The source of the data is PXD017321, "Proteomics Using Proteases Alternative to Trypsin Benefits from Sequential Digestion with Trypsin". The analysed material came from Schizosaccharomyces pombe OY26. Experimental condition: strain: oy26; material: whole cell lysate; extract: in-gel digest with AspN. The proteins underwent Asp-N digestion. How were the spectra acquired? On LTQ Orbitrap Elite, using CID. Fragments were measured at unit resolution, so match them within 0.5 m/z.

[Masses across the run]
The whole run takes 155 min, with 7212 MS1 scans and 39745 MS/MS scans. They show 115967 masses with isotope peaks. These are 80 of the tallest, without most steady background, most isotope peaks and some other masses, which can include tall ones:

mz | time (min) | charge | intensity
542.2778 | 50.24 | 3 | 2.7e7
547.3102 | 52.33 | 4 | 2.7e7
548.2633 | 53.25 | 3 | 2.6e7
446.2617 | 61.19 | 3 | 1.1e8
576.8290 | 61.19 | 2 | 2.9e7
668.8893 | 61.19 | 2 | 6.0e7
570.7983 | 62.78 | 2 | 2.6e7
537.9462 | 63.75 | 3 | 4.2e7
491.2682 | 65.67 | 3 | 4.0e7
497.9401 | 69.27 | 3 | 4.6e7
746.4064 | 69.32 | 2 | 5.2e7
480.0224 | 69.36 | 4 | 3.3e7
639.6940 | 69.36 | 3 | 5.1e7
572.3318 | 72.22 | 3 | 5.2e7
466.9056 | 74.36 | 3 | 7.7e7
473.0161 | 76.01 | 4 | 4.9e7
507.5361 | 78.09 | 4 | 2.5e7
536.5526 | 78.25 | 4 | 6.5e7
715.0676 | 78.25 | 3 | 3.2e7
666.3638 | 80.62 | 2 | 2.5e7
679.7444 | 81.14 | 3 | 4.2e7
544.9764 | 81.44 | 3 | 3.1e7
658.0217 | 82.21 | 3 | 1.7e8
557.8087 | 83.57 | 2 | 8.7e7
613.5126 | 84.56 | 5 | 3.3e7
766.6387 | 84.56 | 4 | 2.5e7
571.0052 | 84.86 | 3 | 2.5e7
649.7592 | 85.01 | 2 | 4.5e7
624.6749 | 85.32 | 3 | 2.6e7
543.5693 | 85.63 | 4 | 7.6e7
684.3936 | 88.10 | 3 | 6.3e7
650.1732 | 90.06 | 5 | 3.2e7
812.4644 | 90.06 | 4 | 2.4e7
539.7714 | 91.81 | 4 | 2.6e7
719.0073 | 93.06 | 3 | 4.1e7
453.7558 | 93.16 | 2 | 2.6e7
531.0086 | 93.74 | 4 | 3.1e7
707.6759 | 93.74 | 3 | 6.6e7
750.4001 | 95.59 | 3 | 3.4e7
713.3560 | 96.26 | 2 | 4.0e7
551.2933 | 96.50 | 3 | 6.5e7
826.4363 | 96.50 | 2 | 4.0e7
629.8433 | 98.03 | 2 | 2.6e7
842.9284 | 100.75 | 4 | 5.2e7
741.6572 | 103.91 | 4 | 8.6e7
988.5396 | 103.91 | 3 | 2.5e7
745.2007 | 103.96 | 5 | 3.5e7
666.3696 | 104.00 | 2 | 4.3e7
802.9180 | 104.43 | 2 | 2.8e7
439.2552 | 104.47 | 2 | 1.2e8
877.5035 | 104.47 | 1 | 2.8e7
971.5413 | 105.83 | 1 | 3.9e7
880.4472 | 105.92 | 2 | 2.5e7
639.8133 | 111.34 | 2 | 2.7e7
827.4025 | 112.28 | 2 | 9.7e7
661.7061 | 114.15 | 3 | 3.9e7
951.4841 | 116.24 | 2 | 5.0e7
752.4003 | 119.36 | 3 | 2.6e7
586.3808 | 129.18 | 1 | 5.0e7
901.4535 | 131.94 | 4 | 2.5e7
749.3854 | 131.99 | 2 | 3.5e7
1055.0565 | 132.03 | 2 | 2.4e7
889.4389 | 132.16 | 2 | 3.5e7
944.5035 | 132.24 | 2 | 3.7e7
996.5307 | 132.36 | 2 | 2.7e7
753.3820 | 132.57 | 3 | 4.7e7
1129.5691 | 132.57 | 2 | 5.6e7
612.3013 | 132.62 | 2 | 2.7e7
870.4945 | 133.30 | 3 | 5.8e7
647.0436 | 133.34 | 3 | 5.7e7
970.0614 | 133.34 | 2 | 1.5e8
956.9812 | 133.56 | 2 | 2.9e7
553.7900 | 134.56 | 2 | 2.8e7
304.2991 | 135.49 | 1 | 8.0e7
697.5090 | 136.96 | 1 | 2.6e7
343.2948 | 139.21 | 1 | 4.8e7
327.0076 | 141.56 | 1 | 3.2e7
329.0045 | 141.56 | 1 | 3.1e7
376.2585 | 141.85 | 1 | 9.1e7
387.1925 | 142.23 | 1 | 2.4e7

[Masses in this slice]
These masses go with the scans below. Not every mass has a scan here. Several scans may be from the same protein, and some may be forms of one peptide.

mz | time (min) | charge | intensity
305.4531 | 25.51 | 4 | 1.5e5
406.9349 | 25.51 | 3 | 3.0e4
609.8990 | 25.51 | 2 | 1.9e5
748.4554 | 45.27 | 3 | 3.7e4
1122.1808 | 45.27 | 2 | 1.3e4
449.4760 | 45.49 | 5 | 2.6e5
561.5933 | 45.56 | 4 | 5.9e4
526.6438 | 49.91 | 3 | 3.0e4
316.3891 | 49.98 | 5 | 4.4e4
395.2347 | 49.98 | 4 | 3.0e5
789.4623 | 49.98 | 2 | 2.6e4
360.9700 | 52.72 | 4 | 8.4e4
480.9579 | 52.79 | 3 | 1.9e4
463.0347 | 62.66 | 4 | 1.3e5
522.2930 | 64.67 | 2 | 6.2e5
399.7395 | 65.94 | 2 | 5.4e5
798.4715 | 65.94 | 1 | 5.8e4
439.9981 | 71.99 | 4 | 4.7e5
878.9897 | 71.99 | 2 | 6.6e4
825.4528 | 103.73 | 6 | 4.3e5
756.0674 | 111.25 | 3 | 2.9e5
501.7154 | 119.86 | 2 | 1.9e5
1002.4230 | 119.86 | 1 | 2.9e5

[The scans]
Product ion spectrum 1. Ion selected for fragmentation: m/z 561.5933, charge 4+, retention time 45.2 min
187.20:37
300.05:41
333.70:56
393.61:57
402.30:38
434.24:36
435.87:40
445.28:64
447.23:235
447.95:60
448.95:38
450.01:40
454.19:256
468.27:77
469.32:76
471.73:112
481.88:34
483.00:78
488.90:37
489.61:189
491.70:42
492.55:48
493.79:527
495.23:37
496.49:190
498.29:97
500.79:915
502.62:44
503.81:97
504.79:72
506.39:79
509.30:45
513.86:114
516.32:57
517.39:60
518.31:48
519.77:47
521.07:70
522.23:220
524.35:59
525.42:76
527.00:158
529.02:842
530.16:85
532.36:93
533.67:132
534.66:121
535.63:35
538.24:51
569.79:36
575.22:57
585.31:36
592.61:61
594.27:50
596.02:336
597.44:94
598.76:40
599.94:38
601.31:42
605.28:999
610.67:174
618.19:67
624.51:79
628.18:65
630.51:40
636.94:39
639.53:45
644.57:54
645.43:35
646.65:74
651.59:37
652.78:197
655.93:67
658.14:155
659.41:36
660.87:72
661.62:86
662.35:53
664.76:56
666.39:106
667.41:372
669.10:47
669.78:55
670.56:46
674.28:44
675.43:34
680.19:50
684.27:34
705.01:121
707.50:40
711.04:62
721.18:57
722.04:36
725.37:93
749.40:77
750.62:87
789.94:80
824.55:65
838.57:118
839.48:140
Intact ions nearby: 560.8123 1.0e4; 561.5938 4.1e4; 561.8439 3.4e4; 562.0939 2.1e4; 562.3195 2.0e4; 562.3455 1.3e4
Candidate: VRGPKKHLKRVAAPHHWLL - secure
Annotation:
513.86  b9-H2O 2+ or b14 3+
522.23  y9 2+
527.00  y13 3+
605.28  b16 3+
666.39  b6
667.41  b17 3+
789.94  y13 2+
838.57  b15 2+

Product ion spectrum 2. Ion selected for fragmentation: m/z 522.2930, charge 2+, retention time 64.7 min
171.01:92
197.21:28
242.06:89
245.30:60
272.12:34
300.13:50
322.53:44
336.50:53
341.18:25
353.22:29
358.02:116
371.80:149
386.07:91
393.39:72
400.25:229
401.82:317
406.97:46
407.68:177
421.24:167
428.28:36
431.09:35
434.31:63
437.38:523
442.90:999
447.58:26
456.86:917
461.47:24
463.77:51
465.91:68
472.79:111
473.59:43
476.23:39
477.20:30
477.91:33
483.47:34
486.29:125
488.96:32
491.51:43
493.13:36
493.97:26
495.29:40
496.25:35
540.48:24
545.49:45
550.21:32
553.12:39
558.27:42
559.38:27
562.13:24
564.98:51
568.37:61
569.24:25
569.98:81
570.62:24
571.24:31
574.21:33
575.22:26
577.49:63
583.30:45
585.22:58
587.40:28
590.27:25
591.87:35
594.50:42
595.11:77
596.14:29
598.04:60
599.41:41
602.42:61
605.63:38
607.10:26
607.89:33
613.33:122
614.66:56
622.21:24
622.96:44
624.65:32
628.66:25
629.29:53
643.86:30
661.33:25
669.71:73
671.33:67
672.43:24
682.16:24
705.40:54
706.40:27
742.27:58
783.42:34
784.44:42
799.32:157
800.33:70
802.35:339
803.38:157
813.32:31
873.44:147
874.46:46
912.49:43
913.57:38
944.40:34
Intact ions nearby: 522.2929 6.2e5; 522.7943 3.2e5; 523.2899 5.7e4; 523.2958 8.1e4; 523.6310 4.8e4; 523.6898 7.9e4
Candidate: VAAPHHWLL - secure
Annotation:
171.01  b2
242.06  b3
400.25  b7 2+
401.82  y6 2+
437.38  y7 2+
456.86  b8 2+
472.79  y8 2+
476.23  b5
613.33  b6
705.40  y5
706.40  y5 iso1
799.32  b7
800.33  b7 iso1
802.35  y6
803.38  y6 iso1
873.44  y7
874.46  y7 iso1
912.49  b8
944.40  y8

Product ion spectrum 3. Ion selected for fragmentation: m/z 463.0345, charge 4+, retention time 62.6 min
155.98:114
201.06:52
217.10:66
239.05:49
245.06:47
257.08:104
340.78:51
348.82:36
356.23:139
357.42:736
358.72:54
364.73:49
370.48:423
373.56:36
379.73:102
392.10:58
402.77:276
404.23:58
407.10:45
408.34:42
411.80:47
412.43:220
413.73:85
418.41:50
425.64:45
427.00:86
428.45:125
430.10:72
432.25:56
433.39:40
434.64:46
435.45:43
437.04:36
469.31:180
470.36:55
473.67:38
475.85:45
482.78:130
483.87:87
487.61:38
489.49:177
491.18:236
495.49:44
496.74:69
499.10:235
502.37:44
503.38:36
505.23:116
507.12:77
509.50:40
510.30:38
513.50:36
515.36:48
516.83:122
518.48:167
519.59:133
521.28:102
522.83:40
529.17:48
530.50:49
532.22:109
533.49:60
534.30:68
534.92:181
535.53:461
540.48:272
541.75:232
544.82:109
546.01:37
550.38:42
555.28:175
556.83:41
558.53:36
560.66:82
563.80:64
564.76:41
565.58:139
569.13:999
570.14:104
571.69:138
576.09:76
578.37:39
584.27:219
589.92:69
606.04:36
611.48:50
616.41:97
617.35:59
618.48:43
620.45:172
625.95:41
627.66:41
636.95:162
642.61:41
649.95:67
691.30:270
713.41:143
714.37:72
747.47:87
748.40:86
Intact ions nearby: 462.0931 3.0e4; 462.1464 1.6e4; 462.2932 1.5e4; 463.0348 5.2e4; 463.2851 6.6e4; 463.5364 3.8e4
Candidate: VKRVQLGAKGVPFLVTH - secure
Annotation:
155.98  y1
257.08  y2
356.23  y3
427.00  b8 2+
469.31  y4
470.36  y4 iso1
534.92  y10 2+
569.13  b11 2+
584.27  y16 3+
616.41  y5
691.30  b13 2+
713.41  y6
714.37  y6 iso1
747.47  b14 2+

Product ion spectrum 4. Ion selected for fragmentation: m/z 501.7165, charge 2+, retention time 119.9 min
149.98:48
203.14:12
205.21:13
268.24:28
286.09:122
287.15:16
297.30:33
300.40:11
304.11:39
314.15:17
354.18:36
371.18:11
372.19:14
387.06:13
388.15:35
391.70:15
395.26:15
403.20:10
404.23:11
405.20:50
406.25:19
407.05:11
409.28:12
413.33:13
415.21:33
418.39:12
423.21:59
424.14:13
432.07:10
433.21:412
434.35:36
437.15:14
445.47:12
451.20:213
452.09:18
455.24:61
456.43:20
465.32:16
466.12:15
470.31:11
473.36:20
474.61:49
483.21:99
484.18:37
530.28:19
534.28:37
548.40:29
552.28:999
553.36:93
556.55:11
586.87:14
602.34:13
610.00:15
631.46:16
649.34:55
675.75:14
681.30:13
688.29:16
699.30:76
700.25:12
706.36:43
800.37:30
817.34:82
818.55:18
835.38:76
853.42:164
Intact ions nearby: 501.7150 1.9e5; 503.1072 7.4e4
Candidate: DSTFPTGFM - secure
Annotation:
149.98  y1
286.09  b3-H2O
297.30  y2
304.11  b3
354.18  y3
423.21  a4
433.21  b4-H2O
434.35  b4-H2O iso1
451.20  b4
452.09  b4 iso1
455.24  y4
456.43  y4 iso1
534.28  y5-H2O
548.40  b5
552.28  y5
553.36  y5 iso1
649.34  b6
699.30  y6
700.25  y6 iso1
706.36  b7
800.37  y7
835.38  b8-H2O
853.42  b8

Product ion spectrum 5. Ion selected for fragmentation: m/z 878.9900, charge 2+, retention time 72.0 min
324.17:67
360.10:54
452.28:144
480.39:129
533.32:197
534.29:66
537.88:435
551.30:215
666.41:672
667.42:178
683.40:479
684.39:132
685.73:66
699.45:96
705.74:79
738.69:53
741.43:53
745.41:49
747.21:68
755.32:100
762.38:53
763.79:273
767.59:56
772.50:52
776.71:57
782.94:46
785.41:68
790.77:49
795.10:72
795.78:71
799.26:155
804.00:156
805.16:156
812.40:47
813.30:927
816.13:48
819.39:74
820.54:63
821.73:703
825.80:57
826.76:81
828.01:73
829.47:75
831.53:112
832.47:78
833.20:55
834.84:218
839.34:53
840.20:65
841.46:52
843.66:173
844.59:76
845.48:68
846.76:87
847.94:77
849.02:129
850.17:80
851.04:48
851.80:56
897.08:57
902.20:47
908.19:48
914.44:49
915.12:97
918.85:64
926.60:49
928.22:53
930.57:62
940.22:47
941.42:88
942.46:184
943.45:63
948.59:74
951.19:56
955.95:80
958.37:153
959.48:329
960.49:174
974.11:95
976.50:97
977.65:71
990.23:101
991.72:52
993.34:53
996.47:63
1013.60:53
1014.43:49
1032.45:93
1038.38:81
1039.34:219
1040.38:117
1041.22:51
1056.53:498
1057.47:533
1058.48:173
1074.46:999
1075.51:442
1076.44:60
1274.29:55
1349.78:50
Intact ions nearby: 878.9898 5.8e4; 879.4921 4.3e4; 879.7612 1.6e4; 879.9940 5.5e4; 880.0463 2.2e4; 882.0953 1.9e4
Candidate: DGRTIRYPDPLIKVN - secure
Annotation:
360.10  y3
480.39  b8 2+
537.88  b9 2+
666.41  y6-NH3
667.42  y6-NH3 iso1
683.40  y6
684.39  y6 iso1
699.45  b6
813.30  b14 2+
821.73  y14 2+
941.42  b8-H2O
942.46  b8-NH3
943.45  b8-NH3 iso1
959.48  b8
960.49  b8 iso1
1056.53  b9-H2O
1057.47  b9-NH3
1074.46  b9
1075.51  b9 iso1

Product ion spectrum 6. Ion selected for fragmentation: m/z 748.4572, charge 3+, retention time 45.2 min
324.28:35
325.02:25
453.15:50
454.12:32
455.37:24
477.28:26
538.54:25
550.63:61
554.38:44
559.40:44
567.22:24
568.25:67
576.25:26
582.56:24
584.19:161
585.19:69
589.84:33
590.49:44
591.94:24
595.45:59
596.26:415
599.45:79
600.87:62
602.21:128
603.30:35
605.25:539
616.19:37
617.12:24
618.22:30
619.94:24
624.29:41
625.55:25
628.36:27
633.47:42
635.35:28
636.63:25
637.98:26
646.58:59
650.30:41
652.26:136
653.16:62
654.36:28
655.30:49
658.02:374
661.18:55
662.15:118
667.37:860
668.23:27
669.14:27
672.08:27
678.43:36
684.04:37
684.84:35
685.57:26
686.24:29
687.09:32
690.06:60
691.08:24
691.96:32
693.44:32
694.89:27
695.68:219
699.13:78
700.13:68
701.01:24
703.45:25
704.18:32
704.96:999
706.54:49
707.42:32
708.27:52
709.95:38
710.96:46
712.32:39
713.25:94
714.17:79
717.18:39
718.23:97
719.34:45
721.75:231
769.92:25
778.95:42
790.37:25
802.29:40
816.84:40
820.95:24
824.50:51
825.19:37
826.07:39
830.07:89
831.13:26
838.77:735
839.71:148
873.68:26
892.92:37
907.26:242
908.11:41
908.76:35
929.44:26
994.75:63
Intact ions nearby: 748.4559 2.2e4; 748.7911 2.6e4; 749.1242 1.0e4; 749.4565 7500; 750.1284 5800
Same neutral mass as scan 1, at another charge and at about the same time. Shared peaks include scan 1's b15 2+, b16 3+ and b17 3+.
Candidate: VRGPKKHLKRVAAPHHWLL - probable
Annotation:
568.25  y4
605.25  b16 3+
667.37  b17 3+
704.96  b18 3+
721.75  b13 2+
838.77  b15 2+
907.26  b16 2+

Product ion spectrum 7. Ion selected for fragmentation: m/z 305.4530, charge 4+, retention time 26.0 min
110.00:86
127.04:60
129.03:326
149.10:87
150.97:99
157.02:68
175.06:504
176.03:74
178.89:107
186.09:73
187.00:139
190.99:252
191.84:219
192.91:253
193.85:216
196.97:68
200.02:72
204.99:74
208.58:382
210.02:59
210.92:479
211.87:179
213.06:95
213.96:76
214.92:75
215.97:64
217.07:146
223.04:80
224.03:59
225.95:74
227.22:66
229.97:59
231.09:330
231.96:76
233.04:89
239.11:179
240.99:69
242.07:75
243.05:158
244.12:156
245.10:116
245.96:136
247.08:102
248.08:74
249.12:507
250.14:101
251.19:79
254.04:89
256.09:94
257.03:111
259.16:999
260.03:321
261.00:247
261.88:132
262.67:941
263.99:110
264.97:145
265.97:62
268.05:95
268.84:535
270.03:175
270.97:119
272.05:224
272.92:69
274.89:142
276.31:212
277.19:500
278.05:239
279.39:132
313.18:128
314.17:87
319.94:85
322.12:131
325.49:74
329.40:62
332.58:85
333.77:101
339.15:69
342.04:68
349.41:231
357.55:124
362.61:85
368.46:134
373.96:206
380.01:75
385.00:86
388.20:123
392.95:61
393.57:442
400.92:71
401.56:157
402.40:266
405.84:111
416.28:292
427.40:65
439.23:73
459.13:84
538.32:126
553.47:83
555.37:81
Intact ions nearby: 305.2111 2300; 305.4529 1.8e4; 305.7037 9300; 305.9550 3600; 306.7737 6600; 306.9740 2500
Candidate: VRGPKKHLKR - secure
Annotation:
110.00  imm(H)
175.06  y1
256.09  b2
268.84  b7 3+
277.19  y4 2+
313.18  b3
333.77  b6 2+
402.40  b7 2+
416.28  y3
538.32  b5
553.47  y4

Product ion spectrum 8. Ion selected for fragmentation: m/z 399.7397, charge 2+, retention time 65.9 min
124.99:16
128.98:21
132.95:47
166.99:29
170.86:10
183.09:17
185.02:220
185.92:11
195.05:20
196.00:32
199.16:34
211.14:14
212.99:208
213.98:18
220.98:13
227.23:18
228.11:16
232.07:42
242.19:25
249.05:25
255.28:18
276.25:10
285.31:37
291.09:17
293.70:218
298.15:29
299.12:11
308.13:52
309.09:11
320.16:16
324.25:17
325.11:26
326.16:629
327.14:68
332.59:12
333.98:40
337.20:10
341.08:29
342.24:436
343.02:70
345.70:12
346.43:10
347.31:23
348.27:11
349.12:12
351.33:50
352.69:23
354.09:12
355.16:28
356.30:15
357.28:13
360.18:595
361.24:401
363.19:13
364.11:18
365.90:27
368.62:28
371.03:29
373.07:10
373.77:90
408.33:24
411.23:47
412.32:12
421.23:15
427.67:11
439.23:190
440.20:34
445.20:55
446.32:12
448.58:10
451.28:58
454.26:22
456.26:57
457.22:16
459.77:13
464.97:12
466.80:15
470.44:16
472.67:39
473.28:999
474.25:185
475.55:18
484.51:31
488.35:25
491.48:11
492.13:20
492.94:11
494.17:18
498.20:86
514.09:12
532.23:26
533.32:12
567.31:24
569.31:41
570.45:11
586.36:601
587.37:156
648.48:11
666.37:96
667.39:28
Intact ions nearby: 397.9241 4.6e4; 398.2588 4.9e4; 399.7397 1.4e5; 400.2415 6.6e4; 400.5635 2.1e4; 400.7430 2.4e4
Candidate: DPLIKVN - secure
Annotation:
132.95  y1
185.02  a2
195.05  b2-H2O
212.99  b2
232.07  y2
293.70  y5 2+
298.15  a3
308.13  b3-H2O
326.16  b3
342.24  y6 2+ or y3-H2O
360.18  y3
411.23  a4
439.23  b4
440.20  b4 iso1
456.26  y4-NH3
457.22  y4-NH3 iso1
473.28  y4
474.25  y4 iso1
567.31  b5
569.31  y5-NH3
570.45  y5-NH3 iso1
586.36  y5
587.37  y5 iso1
666.37  b6
667.39  b6 iso1

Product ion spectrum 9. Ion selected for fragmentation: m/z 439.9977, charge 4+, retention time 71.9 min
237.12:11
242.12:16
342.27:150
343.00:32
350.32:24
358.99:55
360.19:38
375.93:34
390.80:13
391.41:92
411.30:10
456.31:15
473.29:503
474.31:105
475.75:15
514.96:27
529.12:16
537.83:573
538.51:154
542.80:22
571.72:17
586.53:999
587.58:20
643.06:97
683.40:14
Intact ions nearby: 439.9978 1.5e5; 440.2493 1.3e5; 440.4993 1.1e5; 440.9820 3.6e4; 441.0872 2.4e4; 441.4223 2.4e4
Candidate: DGRTIRYPDPLIKVN - secure
Annotation:
342.27  y6 2+ or y3-H2O
350.32  b6 2+
391.41  b10 3+ or y7-NH3 2+
473.29  y4
474.31  y4 iso1
537.83  b9 2+
586.53  b10 2+ or y5
643.06  b11 2+

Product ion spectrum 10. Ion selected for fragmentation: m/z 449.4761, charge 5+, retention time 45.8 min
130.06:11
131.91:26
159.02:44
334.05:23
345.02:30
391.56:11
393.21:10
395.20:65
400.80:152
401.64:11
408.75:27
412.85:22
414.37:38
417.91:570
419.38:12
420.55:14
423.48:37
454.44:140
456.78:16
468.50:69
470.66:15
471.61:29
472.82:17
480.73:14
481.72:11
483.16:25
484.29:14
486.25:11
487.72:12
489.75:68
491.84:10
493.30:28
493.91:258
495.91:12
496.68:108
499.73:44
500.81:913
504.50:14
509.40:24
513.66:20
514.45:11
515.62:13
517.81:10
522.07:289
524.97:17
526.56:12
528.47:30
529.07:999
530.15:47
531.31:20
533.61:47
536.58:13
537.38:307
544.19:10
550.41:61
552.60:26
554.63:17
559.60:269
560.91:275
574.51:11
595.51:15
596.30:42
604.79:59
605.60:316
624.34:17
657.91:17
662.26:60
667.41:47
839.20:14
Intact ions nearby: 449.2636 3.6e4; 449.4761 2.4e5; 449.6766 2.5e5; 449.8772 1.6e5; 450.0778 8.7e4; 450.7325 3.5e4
Candidate: VRGPKKHLKRVAAPHHWLL - probable
Annotation:
159.02  imm(W)
400.80  y10 3+
522.07  y9 2+
550.41  y4-H2O
559.60  b15 3+

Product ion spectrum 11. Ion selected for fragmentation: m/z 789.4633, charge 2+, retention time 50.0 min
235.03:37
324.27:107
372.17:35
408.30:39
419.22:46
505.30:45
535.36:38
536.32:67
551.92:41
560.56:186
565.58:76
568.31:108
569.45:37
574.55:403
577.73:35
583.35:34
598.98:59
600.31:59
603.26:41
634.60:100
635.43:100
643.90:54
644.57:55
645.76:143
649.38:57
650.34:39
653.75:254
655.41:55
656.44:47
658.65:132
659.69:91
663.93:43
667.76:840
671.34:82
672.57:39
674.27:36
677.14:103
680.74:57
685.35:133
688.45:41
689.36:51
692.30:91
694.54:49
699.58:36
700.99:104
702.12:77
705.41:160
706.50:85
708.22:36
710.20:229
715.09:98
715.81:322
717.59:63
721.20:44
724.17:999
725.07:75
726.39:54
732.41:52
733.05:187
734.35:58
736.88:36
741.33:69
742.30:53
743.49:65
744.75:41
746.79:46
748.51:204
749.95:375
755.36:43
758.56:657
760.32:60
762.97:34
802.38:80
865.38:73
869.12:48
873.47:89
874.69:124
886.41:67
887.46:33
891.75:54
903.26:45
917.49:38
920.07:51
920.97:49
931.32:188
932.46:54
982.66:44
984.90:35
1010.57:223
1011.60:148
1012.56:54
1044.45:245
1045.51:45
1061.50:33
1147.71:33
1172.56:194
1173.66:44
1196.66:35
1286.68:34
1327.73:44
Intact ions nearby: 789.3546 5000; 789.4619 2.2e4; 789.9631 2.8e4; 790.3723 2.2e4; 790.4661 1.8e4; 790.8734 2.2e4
Relative to scan 2, this peptide measures about 534.34 Da heavier. Shared peaks include scan 2's y6. Moved by the same mass, divided by the ion's charge: scan 2's b5 to 1010.57 (b9 here), b6 to 1147.71 (b10 here), b7 2+ to 667.76 (b11 2+ here), b8 2+ to 724.17 (b12 2+ here).
Candidate: HLKRVAAPHHWLL - secure
Annotation:
535.36  b4
568.31  y4
569.45  y4 iso1
574.55  b10 2+
634.60  b5
667.76  b11 2+
688.45  b6-NH3
705.41  y5 or b6
724.17  b12 2+
748.51  a7
758.56  b7-H2O
802.38  y6
873.47  y7 or b8
1010.57  b9
1011.60  b9 iso1
1147.71  b10
1327.73  y11

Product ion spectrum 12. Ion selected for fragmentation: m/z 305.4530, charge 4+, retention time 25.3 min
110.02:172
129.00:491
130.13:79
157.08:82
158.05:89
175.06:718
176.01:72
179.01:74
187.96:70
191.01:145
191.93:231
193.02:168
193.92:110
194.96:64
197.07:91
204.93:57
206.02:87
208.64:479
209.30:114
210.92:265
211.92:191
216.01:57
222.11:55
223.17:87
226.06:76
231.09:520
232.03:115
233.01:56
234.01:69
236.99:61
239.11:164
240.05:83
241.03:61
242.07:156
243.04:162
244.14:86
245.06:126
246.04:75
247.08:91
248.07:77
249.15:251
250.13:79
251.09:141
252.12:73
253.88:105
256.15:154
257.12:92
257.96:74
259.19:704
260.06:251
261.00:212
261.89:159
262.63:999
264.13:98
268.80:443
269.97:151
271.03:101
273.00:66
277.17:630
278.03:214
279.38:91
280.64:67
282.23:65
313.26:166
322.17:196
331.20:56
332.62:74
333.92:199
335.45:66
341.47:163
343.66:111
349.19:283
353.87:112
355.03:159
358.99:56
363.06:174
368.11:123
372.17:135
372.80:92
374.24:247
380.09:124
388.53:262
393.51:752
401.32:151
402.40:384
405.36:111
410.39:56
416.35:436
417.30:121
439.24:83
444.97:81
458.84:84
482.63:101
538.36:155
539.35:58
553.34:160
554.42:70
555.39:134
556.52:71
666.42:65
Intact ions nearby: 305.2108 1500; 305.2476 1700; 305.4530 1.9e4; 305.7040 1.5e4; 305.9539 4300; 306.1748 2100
Same precursor as scan 7. The peaks in common include that scan's b5, b6 2+, b7 2+, b7 3+, y1, y3, y4 and y4 2+.
Candidate: VRGPKKHLKR - secure
Annotation:
110.02  imm(H)
129.00  b2 2+
157.08  y1-H2O or b3 2+
175.06  y1
208.64  y3 2+
256.15  b2
268.80  b7 3+
277.17  y4 2+
313.26  b3
333.92  b6 2+
341.47  y5 2+
402.40  b7 2+
405.36  y6 2+
410.39  b4
416.35  y3
417.30  y3 iso1
458.84  b8 2+
538.36  b5
539.35  b5 iso1
553.34  y4
554.42  y4 iso1
666.42  b6

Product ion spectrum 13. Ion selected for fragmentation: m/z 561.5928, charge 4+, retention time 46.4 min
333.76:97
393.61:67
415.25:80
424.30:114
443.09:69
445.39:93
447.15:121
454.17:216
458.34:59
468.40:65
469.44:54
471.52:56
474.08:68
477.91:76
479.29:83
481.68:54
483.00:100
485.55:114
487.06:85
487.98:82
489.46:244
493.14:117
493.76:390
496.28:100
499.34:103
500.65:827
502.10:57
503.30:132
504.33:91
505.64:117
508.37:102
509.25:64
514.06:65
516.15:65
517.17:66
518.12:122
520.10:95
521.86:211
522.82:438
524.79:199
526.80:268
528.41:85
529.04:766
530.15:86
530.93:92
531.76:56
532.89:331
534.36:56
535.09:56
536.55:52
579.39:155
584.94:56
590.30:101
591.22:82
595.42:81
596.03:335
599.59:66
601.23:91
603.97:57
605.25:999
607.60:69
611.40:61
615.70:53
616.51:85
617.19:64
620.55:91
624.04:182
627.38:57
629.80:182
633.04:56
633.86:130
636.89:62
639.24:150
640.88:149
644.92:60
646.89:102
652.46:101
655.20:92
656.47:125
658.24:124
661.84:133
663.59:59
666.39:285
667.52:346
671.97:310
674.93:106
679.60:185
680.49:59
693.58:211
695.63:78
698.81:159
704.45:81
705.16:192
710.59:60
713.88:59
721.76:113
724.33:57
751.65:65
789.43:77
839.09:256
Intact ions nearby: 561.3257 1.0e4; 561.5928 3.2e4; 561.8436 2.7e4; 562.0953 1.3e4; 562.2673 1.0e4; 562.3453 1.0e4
Candidate: VRGPKKHLKRVAAPHHWLL - probable
Annotation:
605.25  b16 3+
666.39  b6
721.76  b13 2+

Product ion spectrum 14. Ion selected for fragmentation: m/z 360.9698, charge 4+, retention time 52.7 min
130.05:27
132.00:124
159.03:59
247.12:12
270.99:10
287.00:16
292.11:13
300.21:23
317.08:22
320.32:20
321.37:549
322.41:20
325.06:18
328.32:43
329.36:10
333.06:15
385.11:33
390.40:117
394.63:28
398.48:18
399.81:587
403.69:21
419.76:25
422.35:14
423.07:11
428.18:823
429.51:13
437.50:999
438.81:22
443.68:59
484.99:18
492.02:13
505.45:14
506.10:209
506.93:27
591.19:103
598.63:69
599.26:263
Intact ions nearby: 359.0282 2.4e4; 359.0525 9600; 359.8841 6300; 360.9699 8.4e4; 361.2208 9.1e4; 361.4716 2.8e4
Compared with scan 6, the neutral mass is about 802.50 Da lighter. Moved by the same mass, divided by the ion's charge: scan 6's b13 2+ to 320.32 (b6 2+ here), b16 2+ to 506.10 (b9 2+ here), b17 3+ to 399.81 (b10 3+ here).
Candidate: LKRVAAPHHWLL - secure
Annotation:
132.00  y1
159.03  imm(W)
320.32  b6 2+
399.81  b10 3+
437.50  b8 2+ or y7 2+
506.10  b9 2+
599.26  b10 2+

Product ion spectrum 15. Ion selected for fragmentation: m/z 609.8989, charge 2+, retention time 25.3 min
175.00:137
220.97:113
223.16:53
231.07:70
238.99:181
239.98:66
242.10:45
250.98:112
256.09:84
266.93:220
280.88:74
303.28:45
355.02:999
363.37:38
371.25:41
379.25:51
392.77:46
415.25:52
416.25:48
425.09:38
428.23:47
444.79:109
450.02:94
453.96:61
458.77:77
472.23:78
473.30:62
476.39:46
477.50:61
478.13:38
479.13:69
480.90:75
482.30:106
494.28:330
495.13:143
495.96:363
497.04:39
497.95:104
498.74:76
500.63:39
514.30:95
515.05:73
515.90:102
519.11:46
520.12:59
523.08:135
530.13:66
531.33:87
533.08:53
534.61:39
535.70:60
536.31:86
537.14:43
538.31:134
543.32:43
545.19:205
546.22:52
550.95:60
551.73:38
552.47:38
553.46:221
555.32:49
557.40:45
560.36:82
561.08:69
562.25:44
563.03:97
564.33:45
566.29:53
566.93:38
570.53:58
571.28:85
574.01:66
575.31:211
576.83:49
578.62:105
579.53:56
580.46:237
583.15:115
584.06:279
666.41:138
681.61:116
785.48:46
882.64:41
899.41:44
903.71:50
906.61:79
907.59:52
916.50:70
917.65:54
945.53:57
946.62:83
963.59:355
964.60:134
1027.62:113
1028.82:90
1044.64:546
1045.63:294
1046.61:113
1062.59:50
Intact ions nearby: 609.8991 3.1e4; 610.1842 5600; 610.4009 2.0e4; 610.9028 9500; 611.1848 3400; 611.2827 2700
Same neutral mass as scan 7, at another charge. Recurring here: scan 7's b2, b5, y1, y3 and y4.
Candidate: VRGPKKHLKR - secure
Annotation:
175.00  y1
256.09  b2
303.28  y2
416.25  y3
482.30  y8 2+
536.31  y4-NH3
538.31  b5
553.46  y4
560.36  y9 2+
666.41  b6
785.48  b7-H2O
906.61  y7
907.59  y7 iso1
916.50  b8
963.59  y8
964.60  y8 iso1
1027.62  b9-NH3
1028.82  b9-NH3 iso1
1044.64  b9
1045.63  b9 iso1

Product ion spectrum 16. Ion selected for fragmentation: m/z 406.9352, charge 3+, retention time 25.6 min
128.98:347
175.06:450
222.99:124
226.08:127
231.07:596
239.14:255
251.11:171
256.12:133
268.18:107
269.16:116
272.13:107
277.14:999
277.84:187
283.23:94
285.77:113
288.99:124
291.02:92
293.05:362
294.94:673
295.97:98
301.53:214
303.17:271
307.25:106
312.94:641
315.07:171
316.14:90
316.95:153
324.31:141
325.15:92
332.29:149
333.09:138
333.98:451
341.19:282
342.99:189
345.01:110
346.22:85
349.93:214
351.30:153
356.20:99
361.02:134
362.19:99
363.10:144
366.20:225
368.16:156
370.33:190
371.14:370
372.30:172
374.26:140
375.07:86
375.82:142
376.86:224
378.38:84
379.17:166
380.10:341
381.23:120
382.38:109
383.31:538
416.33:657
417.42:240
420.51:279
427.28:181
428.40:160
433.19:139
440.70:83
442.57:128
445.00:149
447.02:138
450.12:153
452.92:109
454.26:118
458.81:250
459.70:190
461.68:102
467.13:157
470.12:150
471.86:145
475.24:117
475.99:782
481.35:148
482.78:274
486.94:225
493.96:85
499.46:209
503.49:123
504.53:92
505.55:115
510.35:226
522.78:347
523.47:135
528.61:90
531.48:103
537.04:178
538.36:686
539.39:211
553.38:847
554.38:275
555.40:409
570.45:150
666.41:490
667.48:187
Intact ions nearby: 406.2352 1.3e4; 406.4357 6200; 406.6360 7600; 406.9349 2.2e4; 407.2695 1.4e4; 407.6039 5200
The same neutral mass as scan 15, in a different charge state and at about the same time. Shared peaks include that scan's b2, b5, b6, y1, y2, y3 and y4.
Candidate: VRGPKKHLKR - secure
Annotation:
175.06  y1
239.14  b2-NH3
256.12  b2
277.14  y4 2+
303.17  y2
333.98  b6 2+
341.19  y5 2+
416.33  y3
417.42  y3 iso1
458.81  b8 2+
522.78  b9 2+
538.36  b5
539.39  b5 iso1
553.38  y4
554.38  y4 iso1
666.41  b6
667.48  b6 iso1

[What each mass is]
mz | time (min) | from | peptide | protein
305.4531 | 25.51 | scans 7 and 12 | VRGPKKHLKR | rps403 (or a close relative)
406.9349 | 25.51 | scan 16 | VRGPKKHLKR | rps403 (or a close relative)
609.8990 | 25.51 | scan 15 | VRGPKKHLKR | rps403 (or a close relative)
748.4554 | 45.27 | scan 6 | VRGPKKHLKRVAAPHHWLL | rps403 (or a close relative)
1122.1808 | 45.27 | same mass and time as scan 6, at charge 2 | VRGPKKHLKRVAAPHHWLL | rps403 (or a close relative)
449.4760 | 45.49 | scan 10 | VRGPKKHLKRVAAPHHWLL | rps403 (or a close relative)
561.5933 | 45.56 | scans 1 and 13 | VRGPKKHLKRVAAPHHWLL | rps403 (or a close relative)
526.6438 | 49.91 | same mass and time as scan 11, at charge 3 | HLKRVAAPHHWLL | rps403 (or a close relative)
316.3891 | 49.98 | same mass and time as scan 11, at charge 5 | HLKRVAAPHHWLL | rps403 (or a close relative)
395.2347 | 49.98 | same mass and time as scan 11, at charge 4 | HLKRVAAPHHWLL | rps403 (or a close relative)
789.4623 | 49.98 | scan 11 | HLKRVAAPHHWLL | rps403 (or a close relative)
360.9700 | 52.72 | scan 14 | LKRVAAPHHWLL | rps403 (or a close relative)
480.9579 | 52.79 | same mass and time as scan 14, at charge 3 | LKRVAAPHHWLL | rps403 (or a close relative)
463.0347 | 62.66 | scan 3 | VKRVQLGAKGVPFLVTH | rps403 (or a close relative)
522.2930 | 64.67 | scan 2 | VAAPHHWLL | rps403 (or a close relative)
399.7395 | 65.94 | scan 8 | DPLIKVN | rps403 (or a close relative)
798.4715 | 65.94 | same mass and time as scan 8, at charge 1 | DPLIKVN | rps403 (or a close relative)
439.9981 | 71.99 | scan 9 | DGRTIRYPDPLIKVN | rps403 (or a close relative)
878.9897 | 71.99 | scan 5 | DGRTIRYPDPLIKVN | rps403 (or a close relative)
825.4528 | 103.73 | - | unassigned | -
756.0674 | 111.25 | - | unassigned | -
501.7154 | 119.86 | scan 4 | DSTFPTGFM | rps403 (or a close relative)
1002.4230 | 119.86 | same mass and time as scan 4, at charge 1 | DSTFPTGFM | rps403 (or a close relative)

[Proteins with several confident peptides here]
- Scans 1, 2, 3, 4, 5, 6, 7, 8, 9, 10, 11, 12, 13, 14, 15 and 16: 9 peptides of Small ribosomal subunit protein eS4C (rps403, Q9P4W9). These scans cover residues 2-20, 79-87 and 126-157 of its 262 residues. Each could also come from a close relative.